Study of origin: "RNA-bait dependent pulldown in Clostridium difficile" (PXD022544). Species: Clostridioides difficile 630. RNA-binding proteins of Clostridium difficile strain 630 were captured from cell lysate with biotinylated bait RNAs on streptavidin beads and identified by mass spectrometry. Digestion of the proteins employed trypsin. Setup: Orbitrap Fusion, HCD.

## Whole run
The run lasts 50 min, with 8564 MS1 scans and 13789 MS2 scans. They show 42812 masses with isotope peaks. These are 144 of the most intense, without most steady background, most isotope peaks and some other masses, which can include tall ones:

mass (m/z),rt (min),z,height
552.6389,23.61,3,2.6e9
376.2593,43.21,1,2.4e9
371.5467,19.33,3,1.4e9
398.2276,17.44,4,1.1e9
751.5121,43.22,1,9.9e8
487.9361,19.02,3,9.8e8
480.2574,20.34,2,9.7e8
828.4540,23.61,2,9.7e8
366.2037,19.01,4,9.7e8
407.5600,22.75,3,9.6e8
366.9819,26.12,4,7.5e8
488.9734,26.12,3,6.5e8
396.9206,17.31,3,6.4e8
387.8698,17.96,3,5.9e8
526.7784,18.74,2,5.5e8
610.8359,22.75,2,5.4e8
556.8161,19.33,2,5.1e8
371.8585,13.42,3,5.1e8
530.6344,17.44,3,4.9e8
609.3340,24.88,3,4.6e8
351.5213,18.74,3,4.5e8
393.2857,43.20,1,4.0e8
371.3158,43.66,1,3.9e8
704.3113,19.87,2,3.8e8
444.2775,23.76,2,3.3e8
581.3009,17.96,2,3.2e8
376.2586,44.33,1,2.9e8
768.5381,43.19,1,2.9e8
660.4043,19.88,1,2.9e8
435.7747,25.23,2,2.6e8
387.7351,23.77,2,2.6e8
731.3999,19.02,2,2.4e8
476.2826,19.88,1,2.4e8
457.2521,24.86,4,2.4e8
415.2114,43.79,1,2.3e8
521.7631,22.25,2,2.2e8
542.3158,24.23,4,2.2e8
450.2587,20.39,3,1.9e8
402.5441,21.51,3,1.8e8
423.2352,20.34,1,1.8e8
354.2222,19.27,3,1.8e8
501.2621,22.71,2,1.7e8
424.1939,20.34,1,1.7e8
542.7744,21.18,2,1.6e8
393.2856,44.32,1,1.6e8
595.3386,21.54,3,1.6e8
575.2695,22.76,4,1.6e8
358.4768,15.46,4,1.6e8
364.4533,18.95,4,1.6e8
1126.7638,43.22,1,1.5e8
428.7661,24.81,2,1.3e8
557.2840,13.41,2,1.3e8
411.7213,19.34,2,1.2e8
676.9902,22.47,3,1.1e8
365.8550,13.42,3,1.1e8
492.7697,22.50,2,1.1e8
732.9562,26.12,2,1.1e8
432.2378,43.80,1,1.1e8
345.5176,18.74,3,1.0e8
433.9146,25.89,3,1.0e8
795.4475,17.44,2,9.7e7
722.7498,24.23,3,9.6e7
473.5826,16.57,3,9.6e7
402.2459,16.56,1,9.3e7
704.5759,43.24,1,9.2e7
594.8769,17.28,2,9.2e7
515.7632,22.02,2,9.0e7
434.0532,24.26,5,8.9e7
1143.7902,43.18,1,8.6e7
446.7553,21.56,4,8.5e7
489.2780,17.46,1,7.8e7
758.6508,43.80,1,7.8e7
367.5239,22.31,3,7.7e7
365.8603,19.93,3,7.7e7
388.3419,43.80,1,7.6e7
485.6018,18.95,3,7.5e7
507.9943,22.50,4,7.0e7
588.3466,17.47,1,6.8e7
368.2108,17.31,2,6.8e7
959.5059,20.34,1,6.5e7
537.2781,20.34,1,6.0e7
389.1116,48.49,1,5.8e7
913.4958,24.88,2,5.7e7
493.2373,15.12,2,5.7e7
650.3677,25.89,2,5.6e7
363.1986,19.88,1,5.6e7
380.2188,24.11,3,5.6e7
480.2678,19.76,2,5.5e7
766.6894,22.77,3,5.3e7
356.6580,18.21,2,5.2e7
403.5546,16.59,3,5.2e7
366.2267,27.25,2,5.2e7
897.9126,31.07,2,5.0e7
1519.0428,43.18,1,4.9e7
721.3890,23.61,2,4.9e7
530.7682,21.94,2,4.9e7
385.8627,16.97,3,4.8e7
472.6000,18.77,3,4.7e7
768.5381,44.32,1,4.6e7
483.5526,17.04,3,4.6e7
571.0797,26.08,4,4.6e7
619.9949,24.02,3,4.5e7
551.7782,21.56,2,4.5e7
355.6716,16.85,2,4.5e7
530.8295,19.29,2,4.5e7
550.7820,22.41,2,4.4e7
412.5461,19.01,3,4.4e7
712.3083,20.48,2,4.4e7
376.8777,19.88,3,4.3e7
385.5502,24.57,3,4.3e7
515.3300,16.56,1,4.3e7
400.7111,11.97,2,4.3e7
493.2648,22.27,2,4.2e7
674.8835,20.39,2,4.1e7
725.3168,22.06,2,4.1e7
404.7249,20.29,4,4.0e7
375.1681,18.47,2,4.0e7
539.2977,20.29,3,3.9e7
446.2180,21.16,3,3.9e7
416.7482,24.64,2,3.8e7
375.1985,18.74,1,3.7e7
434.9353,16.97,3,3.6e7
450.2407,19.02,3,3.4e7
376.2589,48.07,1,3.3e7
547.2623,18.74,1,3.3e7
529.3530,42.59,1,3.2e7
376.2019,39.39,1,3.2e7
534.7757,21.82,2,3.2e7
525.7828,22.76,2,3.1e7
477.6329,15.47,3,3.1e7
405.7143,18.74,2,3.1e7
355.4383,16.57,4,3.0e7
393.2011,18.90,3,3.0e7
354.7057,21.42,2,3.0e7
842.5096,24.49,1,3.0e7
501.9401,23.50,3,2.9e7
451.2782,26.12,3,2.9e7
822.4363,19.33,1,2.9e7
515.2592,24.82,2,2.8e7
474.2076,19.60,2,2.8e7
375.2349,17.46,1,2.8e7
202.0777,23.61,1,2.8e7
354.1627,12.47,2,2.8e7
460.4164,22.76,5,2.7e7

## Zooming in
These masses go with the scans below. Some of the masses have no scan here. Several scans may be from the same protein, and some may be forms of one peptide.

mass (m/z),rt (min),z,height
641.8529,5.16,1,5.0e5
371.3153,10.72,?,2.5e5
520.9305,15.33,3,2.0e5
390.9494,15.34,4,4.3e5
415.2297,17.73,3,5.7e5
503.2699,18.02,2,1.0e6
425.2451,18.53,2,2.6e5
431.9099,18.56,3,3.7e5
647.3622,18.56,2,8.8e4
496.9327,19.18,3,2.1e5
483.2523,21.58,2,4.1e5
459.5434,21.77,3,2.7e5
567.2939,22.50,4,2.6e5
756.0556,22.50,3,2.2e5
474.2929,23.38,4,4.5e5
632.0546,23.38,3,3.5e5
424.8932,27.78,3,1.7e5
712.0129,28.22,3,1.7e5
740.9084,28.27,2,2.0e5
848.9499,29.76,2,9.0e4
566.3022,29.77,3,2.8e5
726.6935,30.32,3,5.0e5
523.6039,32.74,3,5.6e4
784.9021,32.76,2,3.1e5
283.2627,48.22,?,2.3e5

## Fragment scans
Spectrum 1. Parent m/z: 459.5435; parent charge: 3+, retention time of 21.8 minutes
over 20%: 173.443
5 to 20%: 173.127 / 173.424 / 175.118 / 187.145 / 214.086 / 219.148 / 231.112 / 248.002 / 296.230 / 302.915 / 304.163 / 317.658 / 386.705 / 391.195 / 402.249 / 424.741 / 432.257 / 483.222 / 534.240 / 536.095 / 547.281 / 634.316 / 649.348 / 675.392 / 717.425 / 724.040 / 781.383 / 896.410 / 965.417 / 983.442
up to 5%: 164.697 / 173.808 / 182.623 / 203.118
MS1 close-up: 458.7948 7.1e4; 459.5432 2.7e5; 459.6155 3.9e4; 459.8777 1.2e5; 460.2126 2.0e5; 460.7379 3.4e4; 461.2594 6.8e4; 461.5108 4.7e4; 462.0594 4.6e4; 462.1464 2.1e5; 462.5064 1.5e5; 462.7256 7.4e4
Peak labels: {"175.118": "y1 +R", "304.163": "y2 +E", "432.257": "y3 +K", "547.281": "y4 +D", "634.316": "y5 +S", "317.658": "y5^2+", "781.383": "y6 +F", "391.195": "y6^2+", "896.410": "y7 +D", "983.442": "y8 +S", "483.222": "y8-H2O^2+", "219.148": "a2"}
Best candidate: VFM(+15.99)SDFSDKER (confidence 0.99)
From: DNA topoisomerase 3 (topB2, Q185E5)

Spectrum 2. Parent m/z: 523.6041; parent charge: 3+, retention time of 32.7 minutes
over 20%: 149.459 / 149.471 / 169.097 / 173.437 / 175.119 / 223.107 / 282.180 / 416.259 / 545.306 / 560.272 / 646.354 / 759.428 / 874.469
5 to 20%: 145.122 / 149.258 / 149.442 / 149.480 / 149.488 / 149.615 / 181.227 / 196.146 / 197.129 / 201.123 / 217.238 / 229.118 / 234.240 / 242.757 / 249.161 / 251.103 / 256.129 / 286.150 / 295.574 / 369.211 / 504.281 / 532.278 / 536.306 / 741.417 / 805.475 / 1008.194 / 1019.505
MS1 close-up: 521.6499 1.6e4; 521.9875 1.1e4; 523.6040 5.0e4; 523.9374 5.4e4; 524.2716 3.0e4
Peak labels: {"175.119": "y1 +R", "416.259": "y3 +LQ", "545.306": "y4 +E", "646.354": "y5 +T", "759.428": "y6 +L", "874.469": "y7 +D", "251.103": "b2 +YS", "532.278": "b5 +PAL", "286.150": "y2-NH3", "741.417": "y6-H2O", "1019.505": "y8-H2O", "223.107": "a2", "504.281": "a5", "169.097": "internal PA", "201.123": "internal DL-CO", "229.118": "internal DL", "256.129": "internal SPA", "282.180": "internal PAL", "369.211": "internal SPAL", "560.272": "internal PALYD"}
Best candidate: YSPALYDLTELQR (confidence 0.99)
From: DNA topoisomerase 3 (topB2, Q185E5)

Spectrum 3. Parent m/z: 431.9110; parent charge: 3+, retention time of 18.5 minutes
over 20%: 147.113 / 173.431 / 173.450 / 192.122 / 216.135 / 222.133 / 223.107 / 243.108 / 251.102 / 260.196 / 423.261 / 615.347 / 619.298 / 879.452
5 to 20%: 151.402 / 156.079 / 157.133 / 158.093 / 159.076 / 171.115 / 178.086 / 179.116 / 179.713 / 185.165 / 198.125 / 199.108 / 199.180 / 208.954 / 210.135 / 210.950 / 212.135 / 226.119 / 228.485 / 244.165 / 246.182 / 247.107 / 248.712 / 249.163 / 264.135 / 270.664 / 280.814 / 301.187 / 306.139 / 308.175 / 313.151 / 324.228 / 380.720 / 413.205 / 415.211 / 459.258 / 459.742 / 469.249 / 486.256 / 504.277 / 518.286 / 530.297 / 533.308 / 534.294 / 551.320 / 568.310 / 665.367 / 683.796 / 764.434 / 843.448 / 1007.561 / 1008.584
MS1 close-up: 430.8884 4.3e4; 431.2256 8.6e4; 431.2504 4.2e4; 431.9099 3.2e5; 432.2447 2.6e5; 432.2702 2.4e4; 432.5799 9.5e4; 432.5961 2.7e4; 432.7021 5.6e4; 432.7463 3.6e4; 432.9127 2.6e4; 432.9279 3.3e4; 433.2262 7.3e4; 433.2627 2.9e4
Peak labels: {"147.113": "y1 +K", "260.196": "y2 +L", "423.261": "y3 +Y", "212.135": "y3^2+", "551.320": "y4 +Q", "665.367": "y5 +N", "764.434": "y6 +V", "879.452": "y7 +D", "1007.561": "y8 +K", "504.277": "y8^2+", "159.076": "b2 +AS", "530.297": "b5 +KKD", "533.308": "y4-H2O", "534.294": "y4-NH3", "459.258": "internal SKKD"}
Best candidate: ASKKDVNQYLK (confidence 0.99)
From: DNA topoisomerase 3 (topB2, Q185E5)

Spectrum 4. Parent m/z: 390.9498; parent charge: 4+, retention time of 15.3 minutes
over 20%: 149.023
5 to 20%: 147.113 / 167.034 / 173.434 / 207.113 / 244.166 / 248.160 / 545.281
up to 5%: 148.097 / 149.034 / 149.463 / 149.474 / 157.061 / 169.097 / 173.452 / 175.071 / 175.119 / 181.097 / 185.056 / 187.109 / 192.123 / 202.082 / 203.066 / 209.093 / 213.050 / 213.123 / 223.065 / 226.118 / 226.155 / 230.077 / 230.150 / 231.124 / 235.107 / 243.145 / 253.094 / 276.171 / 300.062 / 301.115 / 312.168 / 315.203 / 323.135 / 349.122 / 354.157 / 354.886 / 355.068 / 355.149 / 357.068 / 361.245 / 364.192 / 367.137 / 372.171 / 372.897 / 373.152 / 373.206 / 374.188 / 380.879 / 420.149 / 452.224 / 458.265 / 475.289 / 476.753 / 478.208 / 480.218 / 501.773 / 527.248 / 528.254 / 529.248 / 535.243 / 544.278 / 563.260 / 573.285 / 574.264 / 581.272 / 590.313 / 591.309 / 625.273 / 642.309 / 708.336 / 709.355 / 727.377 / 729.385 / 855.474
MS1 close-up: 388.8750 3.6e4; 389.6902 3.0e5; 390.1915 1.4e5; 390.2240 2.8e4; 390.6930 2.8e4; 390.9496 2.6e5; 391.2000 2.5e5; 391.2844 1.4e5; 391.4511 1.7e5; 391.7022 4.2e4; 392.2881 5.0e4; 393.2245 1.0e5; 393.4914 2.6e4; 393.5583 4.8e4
Peak labels: {"147.113": "y1 +K", "248.160": "y2 +T", "361.245": "y3 +L", "475.289": "y4 +N", "590.313": "y5 +D", "727.377": "y6 +H", "364.192": "y6^2+", "855.474": "y7 +K", "501.773": "y8^2+ +F", "202.082": "b2 +NS", "230.150": "y2-H2O", "458.265": "y4-NH3", "573.285": "y5-NH3", "709.355": "y6-H2O", "185.056": "b2-NH3", "535.243": "b9-NH3^2+"}
Best candidate: NSDNKFKHDNLTK (confidence 0.99)
From: DNA topoisomerase 3 (topB2, Q185E5)

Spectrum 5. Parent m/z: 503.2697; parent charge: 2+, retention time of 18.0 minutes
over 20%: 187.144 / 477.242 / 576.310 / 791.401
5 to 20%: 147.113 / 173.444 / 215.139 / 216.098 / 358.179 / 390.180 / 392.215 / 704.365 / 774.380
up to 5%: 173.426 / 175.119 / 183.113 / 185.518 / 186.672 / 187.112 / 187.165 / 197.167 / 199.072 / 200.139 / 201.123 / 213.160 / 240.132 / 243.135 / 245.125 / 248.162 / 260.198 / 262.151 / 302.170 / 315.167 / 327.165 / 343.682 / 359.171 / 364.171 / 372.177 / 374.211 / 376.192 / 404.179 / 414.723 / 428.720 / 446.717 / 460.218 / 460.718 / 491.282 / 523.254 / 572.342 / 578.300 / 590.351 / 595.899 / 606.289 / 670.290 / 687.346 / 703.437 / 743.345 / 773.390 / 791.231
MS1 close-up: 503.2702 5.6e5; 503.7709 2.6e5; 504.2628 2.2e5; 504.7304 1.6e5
Peak labels: {"175.119": "y1 +R", "262.151": "y2 +S", "376.192": "y3 +N", "477.242": "y4 +T", "576.310": "y5 +V", "704.365": "y6 +Q", "791.401": "y7 +S", "215.139": "b2 +TI", "302.170": "b3 +S", "245.125": "y2-NH3", "358.179": "y3-H2O", "359.171": "y3-NH3", "460.218": "y4-NH3", "687.346": "y6-NH3", "343.682": "y6-H2O^2+", "773.390": "y7-H2O", "774.380": "y7-NH3", "187.144": "a2", "183.113": "internal IS-H2O", "201.123": "internal IS", "216.098": "internal SQ", "315.167": "internal SQV"}
Best candidate: TISQVTNSR (confidence 0.99)
From: DNA topoisomerase 3 (topB2, Q185E5)

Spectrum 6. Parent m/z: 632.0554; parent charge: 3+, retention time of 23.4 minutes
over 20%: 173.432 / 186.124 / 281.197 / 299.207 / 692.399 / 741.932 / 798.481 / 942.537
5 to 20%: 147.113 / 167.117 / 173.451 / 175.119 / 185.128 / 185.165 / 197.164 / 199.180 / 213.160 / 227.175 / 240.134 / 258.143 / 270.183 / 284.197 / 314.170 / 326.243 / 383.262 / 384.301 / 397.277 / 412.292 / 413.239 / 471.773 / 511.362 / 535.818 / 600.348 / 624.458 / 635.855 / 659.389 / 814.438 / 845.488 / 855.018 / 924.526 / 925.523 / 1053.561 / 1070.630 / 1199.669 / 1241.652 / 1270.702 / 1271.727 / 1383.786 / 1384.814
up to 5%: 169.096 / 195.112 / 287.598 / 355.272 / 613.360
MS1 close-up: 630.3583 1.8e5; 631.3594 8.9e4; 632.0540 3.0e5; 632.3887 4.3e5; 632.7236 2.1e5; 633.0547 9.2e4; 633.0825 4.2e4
Peak labels: {"147.113": "y1 +K", "659.389": "y6", "845.488": "y8 +SV", "942.537": "y9 +P", "471.773": "y9^2+", "1070.630": "y10 +K", "535.818": "y10^2+", "1199.669": "y11 +E", "600.348": "y11^2+", "1270.702": "y12 +A", "635.855": "y12^2+", "1383.786": "y13 +L", "692.399": "y13^2+", "741.932": "y14^2+ +V", "798.481": "y15^2+ +L", "855.018": "y16^2+ +I", "186.124": "b2 +GK", "299.207": "b3 +I", "412.292": "b4 +L", "511.362": "b5 +V", "924.526": "y9-H2O", "925.523": "y9-NH3", "169.096": "b2-NH3", "281.197": "b3-H2O", "185.128": "internal LA", "185.165": "internal LV-CO", "199.180": "internal IL-CO", "213.160": "internal LV", "227.175": "internal IL", "240.134": "internal EK-H2O", "258.143": "internal EK", "284.197": "internal VLA", "314.170": "internal LAE", "326.243": "internal ILV", "355.272": "internal KIL", "413.239": "internal VLAE"}
Best candidate: GKILVLAEKPSVGRDIAK (confidence 0.99)
From: DNA topoisomerase 3 (topB2, Q185E5)

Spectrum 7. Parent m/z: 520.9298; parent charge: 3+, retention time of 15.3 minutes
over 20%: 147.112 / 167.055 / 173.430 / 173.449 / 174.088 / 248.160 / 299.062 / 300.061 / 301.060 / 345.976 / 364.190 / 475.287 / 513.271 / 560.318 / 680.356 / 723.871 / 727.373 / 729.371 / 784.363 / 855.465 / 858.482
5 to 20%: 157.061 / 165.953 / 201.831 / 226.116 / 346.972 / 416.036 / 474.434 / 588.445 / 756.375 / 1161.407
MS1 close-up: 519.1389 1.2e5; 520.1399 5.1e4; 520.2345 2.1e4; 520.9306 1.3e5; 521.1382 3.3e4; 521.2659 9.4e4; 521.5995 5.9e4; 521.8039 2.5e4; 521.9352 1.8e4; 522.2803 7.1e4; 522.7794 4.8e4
Same neutral mass as scan 4, in a different charge state and at about the same time. Shared peaks include scan 4's y1, y2, y4, y6, y6^2+ and y7.
Peak labels: {"147.112": "y1 +K", "248.160": "y2 +T", "475.287": "y4 +NL", "727.373": "y6 +HD", "364.190": "y6^2+", "855.465": "y7 +K", "680.356": "y11^2+", "723.871": "y12^2+ +S", "174.088": "a2"}
Best candidate: NSDNKFKHDNLTK (confidence 0.99)
From: DNA topoisomerase 3 (topB2, Q185E5)

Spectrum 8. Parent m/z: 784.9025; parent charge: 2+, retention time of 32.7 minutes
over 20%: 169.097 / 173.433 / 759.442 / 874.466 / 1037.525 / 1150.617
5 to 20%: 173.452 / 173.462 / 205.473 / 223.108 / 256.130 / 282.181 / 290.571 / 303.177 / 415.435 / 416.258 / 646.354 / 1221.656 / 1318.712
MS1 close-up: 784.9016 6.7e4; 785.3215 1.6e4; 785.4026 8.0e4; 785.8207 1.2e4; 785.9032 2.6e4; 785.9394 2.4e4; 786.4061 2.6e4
The same neutral mass as scan 2, at another charge and at about the same time. Recurring here: scan 2's y3, y5, y6 and y7.
Peak labels: {"303.177": "y2 +QR", "416.258": "y3 +L", "646.354": "y5 +TE", "759.442": "y6 +L", "874.466": "y7 +D", "1037.525": "y8 +Y", "1150.617": "y9 +L", "1221.656": "y10 +A", "1318.712": "y11 +P", "223.108": "a2", "169.097": "internal PA", "256.130": "internal SPA", "282.181": "internal PAL"}
Best candidate: YSPALYDLTELQR (confidence 0.99)
From: DNA topoisomerase 3 (topB2, Q185E5)

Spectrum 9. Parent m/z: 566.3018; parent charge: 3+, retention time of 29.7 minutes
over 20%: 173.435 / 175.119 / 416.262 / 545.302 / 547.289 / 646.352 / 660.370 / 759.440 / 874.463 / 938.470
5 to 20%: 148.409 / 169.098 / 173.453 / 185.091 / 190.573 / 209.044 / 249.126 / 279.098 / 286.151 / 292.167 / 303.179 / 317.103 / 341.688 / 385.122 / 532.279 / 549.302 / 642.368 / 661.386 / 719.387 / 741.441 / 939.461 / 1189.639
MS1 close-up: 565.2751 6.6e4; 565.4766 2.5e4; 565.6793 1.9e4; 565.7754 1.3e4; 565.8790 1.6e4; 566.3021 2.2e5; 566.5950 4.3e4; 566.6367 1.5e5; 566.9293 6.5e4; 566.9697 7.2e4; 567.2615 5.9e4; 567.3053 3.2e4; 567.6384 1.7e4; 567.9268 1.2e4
Relative to scan 2, this peptide measures about 128.09 Da heavier. Shared peaks include scan 2's y1, y3, y4, y5, y6 and y7. Moved by the same mass: that scan's b5 to 660.370 (b6 here).
Peak labels: {"175.119": "y1 +R", "303.179": "y2 +Q", "416.262": "y3 +L", "545.302": "y4 +E", "646.352": "y5 +T", "759.440": "y6 +L", "874.463": "y7 +D", "292.167": "b2 +KY", "547.289": "b5 +SPA", "660.370": "b6 +L", "938.470": "b8 +YD", "286.151": "y2-NH3", "642.368": "b6-H2O", "169.098": "internal PA", "185.091": "internal SP", "279.098": "internal YD"}
Best candidate: KYSPALYDLTELQR (confidence 0.99)
From: DNA topoisomerase 3 (topB2, Q185E5)

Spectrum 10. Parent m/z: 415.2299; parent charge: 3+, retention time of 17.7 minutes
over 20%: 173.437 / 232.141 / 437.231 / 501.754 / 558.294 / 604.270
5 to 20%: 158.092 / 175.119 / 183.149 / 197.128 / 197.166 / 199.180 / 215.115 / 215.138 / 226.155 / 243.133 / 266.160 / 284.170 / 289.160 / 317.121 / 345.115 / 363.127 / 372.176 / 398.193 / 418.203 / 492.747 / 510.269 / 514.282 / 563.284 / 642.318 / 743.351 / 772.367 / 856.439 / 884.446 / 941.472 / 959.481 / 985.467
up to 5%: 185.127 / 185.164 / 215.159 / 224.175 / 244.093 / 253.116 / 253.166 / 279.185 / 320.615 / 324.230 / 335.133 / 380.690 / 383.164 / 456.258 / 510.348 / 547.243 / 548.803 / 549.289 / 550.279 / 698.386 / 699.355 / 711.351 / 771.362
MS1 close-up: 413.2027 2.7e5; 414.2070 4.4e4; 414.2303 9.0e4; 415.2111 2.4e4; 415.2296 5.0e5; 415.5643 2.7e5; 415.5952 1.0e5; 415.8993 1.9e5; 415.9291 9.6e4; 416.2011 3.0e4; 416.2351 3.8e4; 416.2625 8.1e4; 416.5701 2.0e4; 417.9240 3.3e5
Peak labels: {"175.119": "y1 +R", "232.141": "y2 +G", "418.203": "y4 +GE", "547.243": "y5 +E", "604.270": "y6 +G", "380.690": "y7^2+ +R", "437.231": "y8^2+ +L", "501.754": "y9^2+ +E", "558.294": "y10^2+ +L", "158.092": "y1-NH3", "215.115": "y2-NH3", "743.351": "y7-NH3", "372.176": "y7-NH3^2+", "856.439": "y8-NH3", "985.467": "y9-NH3", "492.747": "y9-H2O^2+", "549.289": "y10-H2O^2+", "224.175": "b2-H2O", "215.138": "internal LE-CO", "243.133": "internal LE", "244.093": "internal GEG", "456.258": "internal ELRG"}
Best candidate: KLELRGEGEGR (confidence 0.99)
From: DNA topoisomerase 3 (topB2, Q185E5)

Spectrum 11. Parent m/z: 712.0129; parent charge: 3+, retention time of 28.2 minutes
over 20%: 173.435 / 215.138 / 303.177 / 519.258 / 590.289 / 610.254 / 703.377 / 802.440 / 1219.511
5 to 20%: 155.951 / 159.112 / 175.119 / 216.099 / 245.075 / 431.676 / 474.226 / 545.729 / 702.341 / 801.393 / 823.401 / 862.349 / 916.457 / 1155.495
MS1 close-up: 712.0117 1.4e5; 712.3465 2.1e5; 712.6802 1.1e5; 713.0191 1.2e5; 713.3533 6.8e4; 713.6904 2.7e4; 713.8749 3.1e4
Peak labels: {"175.119": "y1 +R", "303.177": "y3 +AG", "519.258": "y5 +TD", "590.289": "y6 +A", "703.377": "y7 +I", "802.440": "y8 +V", "216.099": "b2 +SQ", "862.349": "b7", "431.676": "b7^2+", "545.729": "b9^2+ +ID", "1219.511": "b10 +E", "610.254": "b10^2+", "245.075": "internal DE"}
Best candidate: SQM(+15.99)NRNDIDEIVIATDAGR (confidence 0.99)
From: DNA topoisomerase 3 (topB2, Q185E5)

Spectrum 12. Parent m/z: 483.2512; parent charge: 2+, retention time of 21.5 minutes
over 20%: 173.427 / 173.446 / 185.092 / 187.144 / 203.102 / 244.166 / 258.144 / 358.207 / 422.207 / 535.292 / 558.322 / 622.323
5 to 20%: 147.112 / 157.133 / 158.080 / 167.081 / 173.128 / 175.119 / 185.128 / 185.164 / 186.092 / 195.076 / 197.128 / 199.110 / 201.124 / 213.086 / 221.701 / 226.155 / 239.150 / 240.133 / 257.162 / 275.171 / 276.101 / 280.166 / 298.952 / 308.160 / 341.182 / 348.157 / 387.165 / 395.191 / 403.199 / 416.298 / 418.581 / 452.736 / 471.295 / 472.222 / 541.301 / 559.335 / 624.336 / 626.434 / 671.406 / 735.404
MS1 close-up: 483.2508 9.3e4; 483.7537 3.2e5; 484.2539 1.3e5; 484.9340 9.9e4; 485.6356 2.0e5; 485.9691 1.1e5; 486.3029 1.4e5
Peak labels: {"147.112": "y1 +K", "275.171": "y2 +Q", "422.207": "y3 +M(+15.99)", "535.292": "y4 +I", "622.323": "y5 +S", "735.404": "y6 +L", "257.162": "y2-H2O", "258.144": "y2-NH3", "358.207": "y3-CH4SO", "471.295": "y4-CH4SO", "558.322": "y5-CH4SO", "671.406": "y6-CH4SO", "213.086": "b2-H2O", "203.102": "a2", "348.157": "internal SIM(+15.99)"}
Best candidate: ETLSIM(+15.99)QK (confidence 0.95)
From: DNA topoisomerase 3 (topB2, Q185E5)

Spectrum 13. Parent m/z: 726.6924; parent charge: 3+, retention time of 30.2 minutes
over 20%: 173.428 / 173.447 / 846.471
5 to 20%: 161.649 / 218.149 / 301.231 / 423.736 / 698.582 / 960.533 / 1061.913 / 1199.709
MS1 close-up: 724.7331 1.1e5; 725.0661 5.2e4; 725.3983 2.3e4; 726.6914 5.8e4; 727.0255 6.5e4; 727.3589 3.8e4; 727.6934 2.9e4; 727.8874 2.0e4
Peak labels: {"218.149": "y2 +AK", "846.471": "y8", "423.736": "y8^2+", "960.533": "y9 +N"}
Best candidate: NQNKNQETFNNPFAEALAK (confidence 0.60)
From: DNA topoisomerase 3 (topB2, Q185E5), if the peptide is right

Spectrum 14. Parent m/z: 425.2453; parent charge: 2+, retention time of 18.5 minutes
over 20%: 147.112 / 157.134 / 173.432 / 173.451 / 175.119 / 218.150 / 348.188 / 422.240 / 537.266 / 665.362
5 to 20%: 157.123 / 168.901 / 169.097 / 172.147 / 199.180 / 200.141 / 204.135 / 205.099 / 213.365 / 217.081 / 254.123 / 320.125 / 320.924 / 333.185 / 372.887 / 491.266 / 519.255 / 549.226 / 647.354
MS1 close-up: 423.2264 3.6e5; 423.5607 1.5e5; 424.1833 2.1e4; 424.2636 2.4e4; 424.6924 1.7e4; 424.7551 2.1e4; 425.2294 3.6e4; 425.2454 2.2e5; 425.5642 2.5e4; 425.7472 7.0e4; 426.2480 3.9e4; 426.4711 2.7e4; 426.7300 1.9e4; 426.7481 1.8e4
Peak labels: {"147.112": "y1 +K", "218.150": "y2 +A", "422.240": "y4 +GF", "537.266": "y5 +D", "665.362": "y6 +K", "333.185": "y6^2+", "200.141": "y2-H2O", "348.188": "y3-NH3", "519.255": "y5-H2O", "647.354": "y6-H2O", "157.134": "a2", "205.099": "internal GF", "320.125": "internal DGF"}
Best candidate: AIKDGFAK (confidence 0.98)
From: DNA topoisomerase 3 (topB2, Q185E5)

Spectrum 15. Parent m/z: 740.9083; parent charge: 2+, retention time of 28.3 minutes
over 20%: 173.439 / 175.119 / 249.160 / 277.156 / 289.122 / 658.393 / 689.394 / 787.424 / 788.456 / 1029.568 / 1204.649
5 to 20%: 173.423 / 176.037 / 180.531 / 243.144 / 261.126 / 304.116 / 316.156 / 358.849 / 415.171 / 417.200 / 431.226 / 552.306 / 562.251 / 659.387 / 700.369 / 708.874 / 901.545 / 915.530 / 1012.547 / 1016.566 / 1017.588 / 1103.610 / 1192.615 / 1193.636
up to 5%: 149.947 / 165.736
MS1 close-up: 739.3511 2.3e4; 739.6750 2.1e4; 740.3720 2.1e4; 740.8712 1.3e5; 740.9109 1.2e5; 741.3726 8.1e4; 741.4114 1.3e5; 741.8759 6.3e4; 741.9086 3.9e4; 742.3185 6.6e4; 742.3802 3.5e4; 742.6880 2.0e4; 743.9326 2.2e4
Peak labels: {"175.119": "y1 +R", "689.394": "y6", "788.456": "y7 +V", "901.545": "y8 +I", "1016.566": "y9 +D", "1103.610": "y10 +S", "552.306": "y10^2+", "1204.649": "y11 +T", "277.156": "b2 +YL", "562.251": "b5-H2O", "249.160": "a2", "304.116": "internal TSD", "417.200": "internal LTSD"}
Best candidate: YLTSDIVGTLKDR (confidence 0.90)
From: DNA topoisomerase 3 (topB2, Q185E5)

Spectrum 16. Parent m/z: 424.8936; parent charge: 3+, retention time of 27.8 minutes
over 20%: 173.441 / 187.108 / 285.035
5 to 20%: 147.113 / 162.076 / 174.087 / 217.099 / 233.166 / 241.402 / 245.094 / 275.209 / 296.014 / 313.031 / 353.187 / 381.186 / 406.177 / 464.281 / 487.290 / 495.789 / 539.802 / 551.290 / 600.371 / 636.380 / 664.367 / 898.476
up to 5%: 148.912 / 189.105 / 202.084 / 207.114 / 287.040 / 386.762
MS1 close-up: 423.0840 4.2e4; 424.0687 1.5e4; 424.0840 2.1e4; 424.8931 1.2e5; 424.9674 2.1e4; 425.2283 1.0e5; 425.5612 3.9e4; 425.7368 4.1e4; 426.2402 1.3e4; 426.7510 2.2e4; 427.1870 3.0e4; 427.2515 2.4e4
Peak labels: {"147.113": "y1 +K", "275.209": "y2 +K", "551.290": "y4 +M(+15.99)E", "664.367": "y5 +L", "898.476": "y7 +SF", "487.290": "y4-CH4SO", "600.371": "y5-CH4SO", "233.166": "a2"}
Best candidate: LFNSFLM(+15.99)EKK (confidence 0.90)
From: DNA topoisomerase 3 (topB2, Q185E5)

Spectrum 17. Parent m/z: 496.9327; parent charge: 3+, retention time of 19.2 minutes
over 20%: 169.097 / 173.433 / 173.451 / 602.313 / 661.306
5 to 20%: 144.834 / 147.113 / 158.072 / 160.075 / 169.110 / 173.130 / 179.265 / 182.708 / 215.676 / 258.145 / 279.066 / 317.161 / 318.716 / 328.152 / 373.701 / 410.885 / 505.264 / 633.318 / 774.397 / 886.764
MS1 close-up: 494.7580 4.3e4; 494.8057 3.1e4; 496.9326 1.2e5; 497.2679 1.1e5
Peak labels: {"147.113": "y1 +K", "505.264": "y4 +TEQ", "602.313": "y5 +P", "661.306": "b6", "774.397": "b7 +I", "258.145": "y2-NH3", "173.130": "a2", "328.152": "internal PTE"}
Best candidate: VTDHHAIIPTEQK (confidence 0.90)
From: DNA topoisomerase 3 (topB2, Q185E5)

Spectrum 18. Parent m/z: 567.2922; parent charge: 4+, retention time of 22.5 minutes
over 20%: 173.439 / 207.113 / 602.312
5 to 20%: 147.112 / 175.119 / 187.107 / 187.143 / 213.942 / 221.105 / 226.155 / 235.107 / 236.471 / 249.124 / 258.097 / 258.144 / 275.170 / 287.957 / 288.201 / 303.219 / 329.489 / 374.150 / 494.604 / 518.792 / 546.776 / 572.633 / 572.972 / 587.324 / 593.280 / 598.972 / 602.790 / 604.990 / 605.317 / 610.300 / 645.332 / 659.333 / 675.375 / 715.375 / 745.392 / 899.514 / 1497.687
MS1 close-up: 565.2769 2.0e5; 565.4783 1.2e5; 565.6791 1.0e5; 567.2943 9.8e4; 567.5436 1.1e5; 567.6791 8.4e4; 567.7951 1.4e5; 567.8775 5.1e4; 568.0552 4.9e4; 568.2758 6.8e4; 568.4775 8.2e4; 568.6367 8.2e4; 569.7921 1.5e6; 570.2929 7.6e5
Peak labels: {"147.112": "y1 +K", "275.170": "y2 +Q", "602.312": "y5 +PTE", "899.514": "y8 +AII", "518.792": "y9^2+ +H", "587.324": "y10^2+ +H", "235.107": "b2 +SF", "258.144": "y2-NH3", "207.113": "a2"}
Best candidate: SFVDNSKVTDHHAIIPTEQK (confidence 0.90)
From: DNA topoisomerase 3 (topB2, Q185E5)

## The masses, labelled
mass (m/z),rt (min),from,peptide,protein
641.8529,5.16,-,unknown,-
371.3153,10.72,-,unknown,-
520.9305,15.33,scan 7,NSDNKFKHDNLTK,topB2
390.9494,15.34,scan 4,NSDNKFKHDNLTK,topB2
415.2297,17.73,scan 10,KLELRGEGEGR,topB2
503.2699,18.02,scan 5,TISQVTNSR,topB2
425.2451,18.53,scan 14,AIKDGFAK,topB2
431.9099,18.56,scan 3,ASKKDVNQYLK,topB2
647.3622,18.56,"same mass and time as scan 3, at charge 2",ASKKDVNQYLK,topB2
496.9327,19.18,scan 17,VTDHHAIIPTEQK,topB2
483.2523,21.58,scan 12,ETLSIM(+15.99)QK,topB2
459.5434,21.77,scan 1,VFM(+15.99)SDFSDKER,topB2
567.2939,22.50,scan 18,SFVDNSKVTDHHAIIPTEQK,topB2
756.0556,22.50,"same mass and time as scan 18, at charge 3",SFVDNSKVTDHHAIIPTEQK,topB2
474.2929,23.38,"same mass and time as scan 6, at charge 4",GKILVLAEKPSVGRDIAK,topB2
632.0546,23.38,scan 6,GKILVLAEKPSVGRDIAK,topB2
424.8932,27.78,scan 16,LFNSFLM(+15.99)EKK,topB2
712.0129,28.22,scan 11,SQM(+15.99)NRNDIDEIVIATDAGR,topB2
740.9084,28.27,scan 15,YLTSDIVGTLKDR,topB2
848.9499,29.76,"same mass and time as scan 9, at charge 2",KYSPALYDLTELQR,topB2
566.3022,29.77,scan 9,KYSPALYDLTELQR,topB2
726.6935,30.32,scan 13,NQNKNQETFNNPFAEALAK (uncertain),"topB2, if the peptide is right"
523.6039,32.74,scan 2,YSPALYDLTELQR,topB2
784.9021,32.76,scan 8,YSPALYDLTELQR,topB2
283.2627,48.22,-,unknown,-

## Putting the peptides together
- Scans 1, 2, 3, 4, 5, 6, 7, 8, 9, 10, 11, 12, 14, 15, 16, 17 and 18: 15 peptides of DNA topoisomerase 3 (topB2, Q185E5). These scans cover residues 2-19, 90-108, 139-146, 271-284, 296-303, 320-332, 358-388, 504-513, 577-589, 622-630, 637-647 and 673-683 of its 706 residues. Scan 13 may belong here too.